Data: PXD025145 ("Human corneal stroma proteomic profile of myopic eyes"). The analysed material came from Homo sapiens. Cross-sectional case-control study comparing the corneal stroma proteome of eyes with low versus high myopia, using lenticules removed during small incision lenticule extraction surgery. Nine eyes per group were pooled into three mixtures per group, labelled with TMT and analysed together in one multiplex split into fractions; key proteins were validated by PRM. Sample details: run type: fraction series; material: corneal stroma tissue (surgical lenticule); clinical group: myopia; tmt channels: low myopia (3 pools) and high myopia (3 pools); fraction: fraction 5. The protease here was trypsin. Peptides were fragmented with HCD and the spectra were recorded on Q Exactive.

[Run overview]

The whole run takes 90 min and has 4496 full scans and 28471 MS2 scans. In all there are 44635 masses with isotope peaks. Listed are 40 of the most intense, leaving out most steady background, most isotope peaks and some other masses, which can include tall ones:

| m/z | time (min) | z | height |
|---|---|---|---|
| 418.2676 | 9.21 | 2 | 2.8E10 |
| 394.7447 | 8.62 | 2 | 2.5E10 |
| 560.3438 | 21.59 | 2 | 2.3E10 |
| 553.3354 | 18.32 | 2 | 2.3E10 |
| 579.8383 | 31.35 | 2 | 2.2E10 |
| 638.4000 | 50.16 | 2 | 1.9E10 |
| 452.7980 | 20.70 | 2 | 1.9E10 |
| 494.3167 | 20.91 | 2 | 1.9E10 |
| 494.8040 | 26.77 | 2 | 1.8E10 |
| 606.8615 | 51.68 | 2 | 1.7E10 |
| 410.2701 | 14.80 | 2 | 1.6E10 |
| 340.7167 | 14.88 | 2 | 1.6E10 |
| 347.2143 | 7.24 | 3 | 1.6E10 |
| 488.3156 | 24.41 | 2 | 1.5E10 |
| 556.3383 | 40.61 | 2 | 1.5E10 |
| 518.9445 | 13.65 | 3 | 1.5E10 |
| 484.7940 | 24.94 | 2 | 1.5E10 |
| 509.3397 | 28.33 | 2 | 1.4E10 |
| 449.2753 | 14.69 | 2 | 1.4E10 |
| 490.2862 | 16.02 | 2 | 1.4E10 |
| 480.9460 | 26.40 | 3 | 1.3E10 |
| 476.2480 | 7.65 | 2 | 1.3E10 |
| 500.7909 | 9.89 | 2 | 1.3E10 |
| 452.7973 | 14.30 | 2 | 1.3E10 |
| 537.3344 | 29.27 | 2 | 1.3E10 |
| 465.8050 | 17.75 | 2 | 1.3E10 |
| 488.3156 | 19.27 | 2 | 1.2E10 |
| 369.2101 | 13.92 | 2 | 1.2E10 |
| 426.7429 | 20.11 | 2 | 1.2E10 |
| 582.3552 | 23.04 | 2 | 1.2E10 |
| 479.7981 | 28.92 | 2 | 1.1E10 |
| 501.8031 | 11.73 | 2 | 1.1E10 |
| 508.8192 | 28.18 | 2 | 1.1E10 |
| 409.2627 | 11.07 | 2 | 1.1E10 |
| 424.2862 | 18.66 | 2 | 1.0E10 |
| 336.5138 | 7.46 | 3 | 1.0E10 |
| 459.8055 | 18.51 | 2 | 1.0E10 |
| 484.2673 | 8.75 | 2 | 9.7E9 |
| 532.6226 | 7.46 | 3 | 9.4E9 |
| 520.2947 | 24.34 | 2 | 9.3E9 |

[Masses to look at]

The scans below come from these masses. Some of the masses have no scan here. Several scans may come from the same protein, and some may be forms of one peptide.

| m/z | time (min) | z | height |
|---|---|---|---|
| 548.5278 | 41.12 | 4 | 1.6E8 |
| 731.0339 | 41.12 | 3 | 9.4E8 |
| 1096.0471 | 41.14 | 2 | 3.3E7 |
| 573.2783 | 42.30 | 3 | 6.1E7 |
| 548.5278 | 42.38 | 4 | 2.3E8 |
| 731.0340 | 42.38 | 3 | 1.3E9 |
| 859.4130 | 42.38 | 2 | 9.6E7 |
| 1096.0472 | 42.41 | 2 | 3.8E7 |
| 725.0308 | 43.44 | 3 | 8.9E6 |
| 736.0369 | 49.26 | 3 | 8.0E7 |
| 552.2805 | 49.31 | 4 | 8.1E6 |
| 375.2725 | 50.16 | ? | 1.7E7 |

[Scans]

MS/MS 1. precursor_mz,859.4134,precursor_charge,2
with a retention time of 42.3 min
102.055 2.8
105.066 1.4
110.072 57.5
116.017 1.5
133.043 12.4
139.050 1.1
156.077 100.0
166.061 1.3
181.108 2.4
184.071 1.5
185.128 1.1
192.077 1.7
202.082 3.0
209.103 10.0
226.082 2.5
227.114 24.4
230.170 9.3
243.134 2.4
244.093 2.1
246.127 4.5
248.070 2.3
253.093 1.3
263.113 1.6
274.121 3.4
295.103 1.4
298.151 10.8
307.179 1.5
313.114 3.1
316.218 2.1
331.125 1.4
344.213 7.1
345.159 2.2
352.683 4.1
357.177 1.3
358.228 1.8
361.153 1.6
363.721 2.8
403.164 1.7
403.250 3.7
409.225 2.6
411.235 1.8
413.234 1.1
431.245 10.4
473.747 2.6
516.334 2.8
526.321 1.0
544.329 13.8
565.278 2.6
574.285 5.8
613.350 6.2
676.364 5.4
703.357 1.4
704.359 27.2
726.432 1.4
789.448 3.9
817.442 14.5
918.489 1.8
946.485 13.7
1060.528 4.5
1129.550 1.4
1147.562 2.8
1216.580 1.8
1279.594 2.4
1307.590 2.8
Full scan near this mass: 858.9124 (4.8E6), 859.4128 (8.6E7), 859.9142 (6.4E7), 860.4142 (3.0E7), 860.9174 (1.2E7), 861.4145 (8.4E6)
Annotation: 156.08 (y1 +H), 227.11 (y2 +A), 298.15 (y3 +A), 411.24 (y4 +I), 344.21 (b1 +(+229.16)-N), 431.25 (b2 +S), 544.33 (b3 +L), 704.36 (b4 +C(+57.02)), 817.44 (b5 +I), 946.49 (b6 +E), 1060.53 (b7 +N), 1147.56 (b8 +S), 1307.59 (b9 +C(+57.02)), 209.10 (y2-H2O), 413.23 (b2-H2O), 526.32 (b3-H2O), 1129.55 (b8-H2O), 316.22 (a1), 403.25 (a2), 516.33 (a3), 676.36 (a4), 789.45 (a5), 918.49 (a6), 1279.59 (a9), 184.07 (NS-H2O internal), 185.13 (IA internal), 202.08 (NS internal), 226.08 (EN-H2O internal), 243.13 (IE internal), 244.09 (EN internal), 246.13 (LC(+57.02)-CO internal), 248.07 (SC(+57.02) internal), 274.12 (LC(+57.02) internal), 313.11 (ENS-H2O internal), 331.13 (ENS internal), 345.16 (C(+57.02)IA internal), 357.18 (IEN internal), 361.15 (SLC(+57.02) internal), 403.16 (C(+57.02)IE internal), 102.06 (immonium E), 110.07 (immonium H), 133.04 (immonium C(cam)), 230.17 (whole tag)
Best candidate: (+229.16)-NSLC(+57.02)IENSC(+57.02)IAAH - 0.99
Source protein: Transforming growth factor-beta-induced protein ig-h3 (TGFBI, Q15582)

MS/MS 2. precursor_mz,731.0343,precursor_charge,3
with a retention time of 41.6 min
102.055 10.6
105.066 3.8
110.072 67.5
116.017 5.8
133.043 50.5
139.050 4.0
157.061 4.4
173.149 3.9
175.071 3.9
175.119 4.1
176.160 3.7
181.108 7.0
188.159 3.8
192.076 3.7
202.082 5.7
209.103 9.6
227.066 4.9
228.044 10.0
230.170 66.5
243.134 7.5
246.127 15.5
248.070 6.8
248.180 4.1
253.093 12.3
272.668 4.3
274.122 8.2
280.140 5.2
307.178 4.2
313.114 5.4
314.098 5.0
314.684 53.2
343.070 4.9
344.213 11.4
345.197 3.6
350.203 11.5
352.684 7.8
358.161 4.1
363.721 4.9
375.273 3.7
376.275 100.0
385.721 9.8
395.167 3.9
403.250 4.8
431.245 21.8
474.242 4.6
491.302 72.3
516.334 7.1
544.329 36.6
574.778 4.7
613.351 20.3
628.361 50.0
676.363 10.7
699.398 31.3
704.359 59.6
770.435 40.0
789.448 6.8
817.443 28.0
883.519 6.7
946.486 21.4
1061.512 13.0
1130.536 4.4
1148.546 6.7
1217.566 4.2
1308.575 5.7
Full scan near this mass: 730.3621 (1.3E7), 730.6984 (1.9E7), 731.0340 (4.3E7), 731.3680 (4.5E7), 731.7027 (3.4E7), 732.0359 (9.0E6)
Against scan 1, this peptide measures about 473.27 Da heavier. The peaks in common include that scan's b1, b2, b3, b4, b5 and b6.
Annotation: 376.28 (y1 +K(+229.16)), 491.30 (y2 +D), 628.36 (y3 +H), 314.68 (y3++), 699.40 (y4 +A), 350.20 (y4++), 770.44 (y5 +A), 385.72 (y5++), 883.52 (y6 +I), 344.21 (b1 +(+229.16)-N), 431.25 (b2 +S), 544.33 (b3 +L), 704.36 (b4 +C(+57.02)), 817.44 (b5 +I), 946.49 (b6 +E), 1061.51 (b7 +N(+0.98)), 1148.55 (b8 +S), 1308.58 (b9 +C(+57.02)), 1130.54 (b8-H2O), 403.25 (a2), 516.33 (a3), 676.36 (a4), 789.45 (a5), 181.11 (AH-CO internal), 209.10 (AH internal), 243.13 (IE internal), 246.13 (LC(+57.02)-CO internal), 248.07 (SC(+57.02) internal), 253.09 (HD internal), 274.12 (LC(+57.02) internal), 280.14 (AAH internal), 358.16 (IEN(+0.98) internal), 395.17 (AAHD internal), 102.06 (immonium E), 110.07 (immonium H), 133.04 (immonium C(cam)), 230.17 (whole tag)
Best candidate: (+229.16)-NSLC(+57.02)IEN(+0.98)SC(+57.02)IAAHDK(+229.16) - 0.99
Source protein: Transforming growth factor-beta-induced protein ig-h3 (TGFBI, Q15582)

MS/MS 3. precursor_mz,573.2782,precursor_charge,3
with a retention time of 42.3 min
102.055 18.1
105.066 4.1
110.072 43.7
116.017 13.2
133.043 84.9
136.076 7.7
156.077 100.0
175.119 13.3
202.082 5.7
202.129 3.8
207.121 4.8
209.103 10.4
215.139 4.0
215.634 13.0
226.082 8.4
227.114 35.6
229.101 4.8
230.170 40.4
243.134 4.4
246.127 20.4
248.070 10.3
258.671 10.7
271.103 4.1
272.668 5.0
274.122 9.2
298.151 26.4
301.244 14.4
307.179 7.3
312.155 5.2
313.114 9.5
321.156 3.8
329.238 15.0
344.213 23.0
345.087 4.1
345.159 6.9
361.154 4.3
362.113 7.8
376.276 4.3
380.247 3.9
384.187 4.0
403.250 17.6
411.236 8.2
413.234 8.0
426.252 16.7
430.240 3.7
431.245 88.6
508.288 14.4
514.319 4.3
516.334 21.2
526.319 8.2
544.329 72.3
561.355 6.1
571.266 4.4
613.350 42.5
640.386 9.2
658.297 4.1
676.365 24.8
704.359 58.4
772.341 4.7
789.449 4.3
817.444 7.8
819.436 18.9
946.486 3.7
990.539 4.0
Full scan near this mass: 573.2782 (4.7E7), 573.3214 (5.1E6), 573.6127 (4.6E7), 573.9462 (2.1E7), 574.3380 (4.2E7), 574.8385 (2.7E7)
The same neutral mass as scan 1, at another charge and at about the same time. Recurring here: scan 1's b3, b4, b5, b6, y1, y2, y3 and y4.
Annotation: 156.08 (y1 +H), 227.11 (y2 +A), 298.15 (y3 +A), 411.24 (y4 +I), 571.27 (y5 +C(+57.02)), 658.30 (y6 +S), 772.34 (y7 +N), 344.21 (b1 +(+229.16)-N), 431.25 (b2 +S), 544.33 (b3 +L), 704.36 (b4 +C(+57.02)), 817.44 (b5 +I), 946.49 (b6 +E), 209.10 (y2-H2O), 413.23 (b2-H2O), 526.32 (b3-H2O), 403.25 (a2), 516.33 (a3), 676.37 (a4), 789.45 (a5), 202.08 (NS internal), 215.14 (IE-CO internal), 243.13 (IE internal), 246.13 (LC(+57.02)-CO internal), 248.07 (SC(+57.02) internal), 274.12 (LC(+57.02) internal), 345.16 (C(+57.02)IA internal), 361.15 (SLC(+57.02) internal), 362.11 (NSC(+57.02) internal), 102.06 (immonium E), 110.07 (immonium H), 133.04 (immonium C(cam)), 230.17 (whole tag)
Best candidate: (+229.16)-NSLC(+57.02)IENSC(+57.02)IAAH - 0.99
Source protein: Transforming growth factor-beta-induced protein ig-h3 (TGFBI, Q15582)

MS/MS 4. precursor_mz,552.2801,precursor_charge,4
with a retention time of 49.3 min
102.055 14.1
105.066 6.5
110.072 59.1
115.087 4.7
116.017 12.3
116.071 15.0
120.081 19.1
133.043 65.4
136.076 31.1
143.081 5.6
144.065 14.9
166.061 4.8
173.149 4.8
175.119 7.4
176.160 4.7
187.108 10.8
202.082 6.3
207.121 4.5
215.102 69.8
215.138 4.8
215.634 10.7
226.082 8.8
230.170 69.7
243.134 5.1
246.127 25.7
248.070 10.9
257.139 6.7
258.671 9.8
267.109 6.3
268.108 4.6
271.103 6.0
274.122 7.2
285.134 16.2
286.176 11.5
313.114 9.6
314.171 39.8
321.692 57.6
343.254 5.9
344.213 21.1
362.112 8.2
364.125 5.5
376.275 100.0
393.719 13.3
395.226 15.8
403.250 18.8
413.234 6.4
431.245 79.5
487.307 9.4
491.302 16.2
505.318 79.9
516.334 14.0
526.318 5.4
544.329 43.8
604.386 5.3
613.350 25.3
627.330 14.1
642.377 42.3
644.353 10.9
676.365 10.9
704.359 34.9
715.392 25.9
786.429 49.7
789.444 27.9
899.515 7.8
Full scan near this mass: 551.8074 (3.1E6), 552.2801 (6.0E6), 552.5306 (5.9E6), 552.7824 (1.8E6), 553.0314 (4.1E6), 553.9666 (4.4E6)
Against scan 2, the neutral mass is about 15.01 Da heavier. Shared peaks include that scan's b1, b2, b3, b4, y1 and y2.
Annotation: 376.28 (y1 +K(+229.16)), 491.30 (y2 +D), 644.35 (y3 +H(+15.99)), 715.39 (y4 +A), 786.43 (y5 +A), 393.72 (y5++), 899.52 (y6 +I), 344.21 (b1 +(+229.16)-N), 431.25 (b2 +S), 544.33 (b3 +L), 704.36 (b4 +C(+57.02)), 627.33 (y3-NH3), 314.17 (y3-NH3++), 413.23 (b2-H2O), 526.32 (b3-H2O), 403.25 (a2), 516.33 (a3), 676.37 (a4), 115.09 (AA-CO internal), 143.08 (AA internal), 202.08 (NS internal), 215.14 (IE-CO internal), 243.13 (IE internal), 246.13 (LC(+57.02)-CO internal), 248.07 (SC(+57.02) internal), 274.12 (LC(+57.02) internal), 362.11 (NSC(+57.02) internal), 102.06 (immonium E), 110.07 (immonium H), 133.04 (immonium C(cam)), 230.17 (whole tag)
Best candidate: (+229.16)-NSLC(+57.02)IENSC(+57.02)IAAH(+15.99)DK(+229.16) - 0.90
Source protein: Transforming growth factor-beta-induced protein ig-h3 (TGFBI, Q15582)

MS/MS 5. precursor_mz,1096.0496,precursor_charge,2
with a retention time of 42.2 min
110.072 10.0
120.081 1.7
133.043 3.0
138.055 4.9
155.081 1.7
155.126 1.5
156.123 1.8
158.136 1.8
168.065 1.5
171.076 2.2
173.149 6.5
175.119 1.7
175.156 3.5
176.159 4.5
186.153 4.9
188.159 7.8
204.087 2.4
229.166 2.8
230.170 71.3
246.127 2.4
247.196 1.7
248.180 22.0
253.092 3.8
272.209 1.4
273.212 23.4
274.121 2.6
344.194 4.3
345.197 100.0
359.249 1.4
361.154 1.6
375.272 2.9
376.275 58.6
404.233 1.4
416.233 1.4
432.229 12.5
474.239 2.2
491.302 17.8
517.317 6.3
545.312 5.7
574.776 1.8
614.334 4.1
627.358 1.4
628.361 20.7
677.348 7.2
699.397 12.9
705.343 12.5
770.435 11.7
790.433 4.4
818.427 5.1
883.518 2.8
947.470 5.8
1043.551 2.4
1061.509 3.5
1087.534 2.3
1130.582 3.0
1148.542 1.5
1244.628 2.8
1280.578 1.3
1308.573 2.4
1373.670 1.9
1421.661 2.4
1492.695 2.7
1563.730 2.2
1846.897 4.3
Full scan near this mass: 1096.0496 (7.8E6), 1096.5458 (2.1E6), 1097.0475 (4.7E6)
Same neutral mass as scan 2, at another charge. A modification may sit on another residue here, which would move the fragments between the two sites. Recurring here: scan 2's b8, b9, y1, y2, y3, y4, y5 and y6.
Annotation: 376.28 (y1 +K(+229.16)), 491.30 (y2 +D), 628.36 (y3 +H), 699.40 (y4 +A), 770.44 (y5 +A), 883.52 (y6 +I), 1043.55 (y7 +C(+57.02)), 1130.58 (y8 +S), 1244.63 (y9 +N), 1373.67 (y10 +E), 1846.90 (y14), 345.20 (b1 +(+229.16)-N(+0.98)), 432.23 (b2 +S), 545.31 (b3 +L), 705.34 (b4 +C(+57.02)), 818.43 (b5 +I), 947.47 (b6 +E), 1061.51 (b7 +N), 1148.54 (b8 +S), 1308.57 (b9 +C(+57.02)), 1421.66 (b10 +I), 1492.70 (b11 +A), 1563.73 (b12 +A), 359.25 (y1-NH3), 404.23 (a2), 517.32 (a3), 677.35 (a4), 790.43 (a5), 1280.58 (a9), 1087.53 (parent-NH3++), 246.13 (LC(+57.02)-CO internal), 253.09 (HD internal), 274.12 (LC(+57.02) internal), 361.15 (SLC(+57.02) internal), 474.24 (SLC(+57.02)I internal), 110.07 (immonium H), 133.04 (immonium C(cam)), 230.17 (whole tag)
Best candidate: (+229.16)-N(+0.98)SLC(+57.02)IENSC(+57.02)IAAHDK(+229.16) - 0.99
Source protein: Transforming growth factor-beta-induced protein ig-h3 (TGFBI, Q15582)

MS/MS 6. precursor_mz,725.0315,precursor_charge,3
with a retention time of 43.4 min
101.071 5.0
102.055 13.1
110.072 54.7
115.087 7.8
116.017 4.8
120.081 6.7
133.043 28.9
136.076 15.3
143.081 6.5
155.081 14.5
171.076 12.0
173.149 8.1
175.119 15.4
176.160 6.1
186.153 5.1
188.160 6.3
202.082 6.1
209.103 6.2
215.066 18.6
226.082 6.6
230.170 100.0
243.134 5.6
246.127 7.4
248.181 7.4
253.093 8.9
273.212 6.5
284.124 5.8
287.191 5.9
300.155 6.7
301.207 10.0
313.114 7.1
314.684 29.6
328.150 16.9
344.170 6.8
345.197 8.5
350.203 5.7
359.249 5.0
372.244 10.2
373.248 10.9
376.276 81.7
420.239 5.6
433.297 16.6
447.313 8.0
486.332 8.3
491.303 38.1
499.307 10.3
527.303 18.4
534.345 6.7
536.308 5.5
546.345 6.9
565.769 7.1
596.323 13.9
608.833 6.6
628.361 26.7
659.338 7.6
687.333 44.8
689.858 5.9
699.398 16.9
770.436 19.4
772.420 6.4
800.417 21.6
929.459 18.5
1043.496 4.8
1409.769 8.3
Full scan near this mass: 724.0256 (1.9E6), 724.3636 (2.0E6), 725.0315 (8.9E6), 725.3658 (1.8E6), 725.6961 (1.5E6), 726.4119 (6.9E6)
Against scan 2, this peptide measures about 18.01 Da lighter. Shared peaks include that scan's y1, y2, y3, y3++, y4, y4++ and y5. Moved by the same mass: scan 2's b7 to 1043.50.
Annotation: 376.28 (y1 +K(+229.16)), 491.30 (y2 +D), 628.36 (y3 +H), 314.68 (y3++), 699.40 (y4 +A), 350.20 (y4++), 770.44 (y5 +A), 527.30 (b3 +(+229.16)-N(-17.03)SL), 687.33 (b4 +C(+57.02)), 800.42 (b5 +I), 929.46 (b6 +E), 1043.50 (b7 +N), 359.25 (y1-NH3), 499.31 (a3), 659.34 (a4), 772.42 (a5), 115.09 (AA-CO internal), 143.08 (AA internal), 202.08 (NS internal), 209.10 (AH internal), 243.13 (IE internal), 253.09 (HD internal), 102.06 (immonium E), 110.07 (immonium H), 133.04 (immonium C(cam)), 230.17 (whole tag)
Best candidate: (+229.16)-N(-17.03)SLC(+57.02)IENSC(+57.02)IAAHDK(+229.16) - 0.70
Source protein: Transforming growth factor-beta-induced protein ig-h3 (TGFBI, Q15582), if the peptide is right

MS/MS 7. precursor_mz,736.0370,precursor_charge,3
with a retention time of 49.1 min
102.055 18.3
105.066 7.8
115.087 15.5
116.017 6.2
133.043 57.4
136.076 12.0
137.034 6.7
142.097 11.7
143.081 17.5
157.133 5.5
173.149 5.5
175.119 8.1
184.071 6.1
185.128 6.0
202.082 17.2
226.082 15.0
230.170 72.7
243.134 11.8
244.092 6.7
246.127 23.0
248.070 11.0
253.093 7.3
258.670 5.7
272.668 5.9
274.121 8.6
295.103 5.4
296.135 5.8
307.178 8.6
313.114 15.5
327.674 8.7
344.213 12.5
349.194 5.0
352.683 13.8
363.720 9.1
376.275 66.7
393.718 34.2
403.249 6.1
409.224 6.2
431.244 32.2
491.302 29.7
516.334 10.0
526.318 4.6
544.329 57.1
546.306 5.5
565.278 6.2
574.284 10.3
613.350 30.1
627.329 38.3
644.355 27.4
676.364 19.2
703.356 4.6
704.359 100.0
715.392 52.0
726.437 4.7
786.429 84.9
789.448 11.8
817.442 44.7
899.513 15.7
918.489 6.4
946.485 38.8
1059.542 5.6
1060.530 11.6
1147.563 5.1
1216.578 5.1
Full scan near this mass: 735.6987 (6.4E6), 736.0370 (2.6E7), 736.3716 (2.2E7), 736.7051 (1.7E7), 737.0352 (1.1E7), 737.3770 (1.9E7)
Same neutral mass as scan 4, in a different charge state and at about the same time. Recurring here: that scan's b4, y1, y2, y3, y4, y5, y5++ and y6.
Annotation: 376.28 (y1 +K(+229.16)), 491.30 (y2 +D), 644.36 (y3 +H(+15.99)), 715.39 (y4 +A), 786.43 (y5 +A), 393.72 (y5++), 899.51 (y6 +I), 1059.54 (y7 +C(+57.02)), 344.21 (b1 +(+229.16)-N), 431.24 (b2 +S), 544.33 (b3 +L), 704.36 (b4 +C(+57.02)), 817.44 (b5 +I), 946.49 (b6 +E), 1060.53 (b7 +N), 1147.56 (b8 +S), 627.33 (y3-NH3), 349.19 (y4-H2O++), 565.28 (y8-NH3++), 526.32 (b3-H2O), 403.25 (a2), 516.33 (a3), 676.36 (a4), 789.45 (a5), 918.49 (a6), 115.09 (AA-CO internal), 143.08 (AA internal), 157.13 (IA-CO internal), 184.07 (NS-H2O internal), 185.13 (IA internal), 202.08 (NS internal), 226.08 (EN-H2O internal), 243.13 (IE internal), 244.09 (EN internal), 246.13 (LC(+57.02)-CO internal), 248.07 (SC(+57.02) internal), 274.12 (LC(+57.02) internal), 296.14 (AAH(+15.99) internal), 102.06 (immonium E), 133.04 (immonium C(cam)), 230.17 (whole tag)
Best candidate: (+229.16)-NSLC(+57.02)IENSC(+57.02)IAAH(+15.99)DK(+229.16) - 0.90
Source protein: Transforming growth factor-beta-induced protein ig-h3 (TGFBI, Q15582)

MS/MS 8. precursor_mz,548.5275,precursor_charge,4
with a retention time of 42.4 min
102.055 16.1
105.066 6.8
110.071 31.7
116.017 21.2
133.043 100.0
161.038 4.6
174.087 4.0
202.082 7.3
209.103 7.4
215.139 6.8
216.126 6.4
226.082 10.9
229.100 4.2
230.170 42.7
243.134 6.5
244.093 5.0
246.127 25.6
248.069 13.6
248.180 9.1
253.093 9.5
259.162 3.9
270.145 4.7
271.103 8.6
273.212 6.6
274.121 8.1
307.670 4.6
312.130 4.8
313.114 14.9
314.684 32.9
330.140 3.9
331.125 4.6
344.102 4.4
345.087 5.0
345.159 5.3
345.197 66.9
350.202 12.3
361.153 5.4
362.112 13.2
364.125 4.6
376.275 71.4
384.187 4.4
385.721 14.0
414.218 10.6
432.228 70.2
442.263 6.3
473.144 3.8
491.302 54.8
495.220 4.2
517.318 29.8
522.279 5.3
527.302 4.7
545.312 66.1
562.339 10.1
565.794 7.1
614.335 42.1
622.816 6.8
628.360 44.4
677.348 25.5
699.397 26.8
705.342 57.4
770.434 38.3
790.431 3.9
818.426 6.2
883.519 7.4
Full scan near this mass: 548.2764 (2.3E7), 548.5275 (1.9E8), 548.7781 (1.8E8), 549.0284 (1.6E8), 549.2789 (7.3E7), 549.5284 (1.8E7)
Same neutral mass as scan 2, in a different charge state. A modification may sit on another residue here, which would move the fragments between the two sites. Shared peaks include scan 2's y2, y3, y3++, y4, y4++, y5, y5++ and y6.
Annotation: 376.28 (y1 +K(+229.16)), 491.30 (y2 +D), 628.36 (y3 +H), 314.68 (y3++), 699.40 (y4 +A), 350.20 (y4++), 770.43 (y5 +A), 385.72 (y5++), 883.52 (y6 +I), 442.26 (y6++), 522.28 (y7++ +C(+57.02)), 565.79 (y8++ +S), 622.82 (y9++ +N), 345.20 (b1 +(+229.16)-N(+0.98)), 432.23 (b2 +S), 545.31 (b3 +L), 705.34 (b4 +C(+57.02)), 818.43 (b5 +I), 414.22 (b2-H2O), 527.30 (b3-H2O), 517.32 (a3), 677.35 (a4), 790.43 (a5), 174.09 (NS-CO internal), 202.08 (NS internal), 209.10 (AH internal), 215.14 (IE-CO internal), 226.08 (EN-H2O internal), 243.13 (IE internal), 244.09 (EN internal), 246.13 (LC(+57.02)-CO internal), 248.07 (SC(+57.02) internal), 253.09 (HD internal), 274.12 (LC(+57.02) internal), 313.11 (ENS-H2O internal), 331.13 (ENS internal), 344.10 (NSC(+57.02)-H2O internal), 345.16 (C(+57.02)IA internal), 361.15 (SLC(+57.02) internal), 362.11 (NSC(+57.02) internal), 102.06 (immonium E), 110.07 (immonium H), 133.04 (immonium C(cam)), 230.17 (whole tag)
Best candidate: (+229.16)-N(+0.98)SLC(+57.02)IENSC(+57.02)IAAHDK(+229.16) - 0.99
Source protein: Transforming growth factor-beta-induced protein ig-h3 (TGFBI, Q15582)

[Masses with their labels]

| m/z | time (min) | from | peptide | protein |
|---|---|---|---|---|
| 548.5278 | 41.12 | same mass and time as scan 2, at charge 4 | (+229.16)-NSLC(+57.02)IEN(+0.98)SC(+57.02)IAAHDK(+229.16) | TGFBI |
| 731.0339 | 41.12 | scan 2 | (+229.16)-NSLC(+57.02)IEN(+0.98)SC(+57.02)IAAHDK(+229.16) | TGFBI |
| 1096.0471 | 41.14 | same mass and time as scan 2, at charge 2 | (+229.16)-NSLC(+57.02)IEN(+0.98)SC(+57.02)IAAHDK(+229.16) | TGFBI |
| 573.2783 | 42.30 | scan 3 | (+229.16)-NSLC(+57.02)IENSC(+57.02)IAAH | TGFBI |
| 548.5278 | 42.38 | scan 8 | (+229.16)-N(+0.98)SLC(+57.02)IENSC(+57.02)IAAHDK(+229.16) | TGFBI |
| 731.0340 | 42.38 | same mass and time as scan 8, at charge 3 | (+229.16)-N(+0.98)SLC(+57.02)IENSC(+57.02)IAAHDK(+229.16) | TGFBI |
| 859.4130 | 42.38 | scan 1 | (+229.16)-NSLC(+57.02)IENSC(+57.02)IAAH | TGFBI |
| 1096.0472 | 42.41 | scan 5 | (+229.16)-N(+0.98)SLC(+57.02)IENSC(+57.02)IAAHDK(+229.16) | TGFBI |
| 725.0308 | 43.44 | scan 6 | (+229.16)-N(-17.03)SLC(+57.02)IENSC(+57.02)IAAHDK(+229.16) (uncertain) | TGFBI, if the peptide is right |
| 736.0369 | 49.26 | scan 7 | (+229.16)-NSLC(+57.02)IENSC(+57.02)IAAH(+15.99)DK(+229.16) | TGFBI |
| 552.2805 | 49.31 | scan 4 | (+229.16)-NSLC(+57.02)IENSC(+57.02)IAAH(+15.99)DK(+229.16) | TGFBI |
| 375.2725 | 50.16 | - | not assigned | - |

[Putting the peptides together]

- Scans 1, 2, 3, 4, 5, 7 and 8: 2 peptides of Transforming growth factor-beta-induced protein ig-h3 (TGFBI, Q15582). These scans cover residues 470-484 of its 683 residues. Scan 6 may belong here too.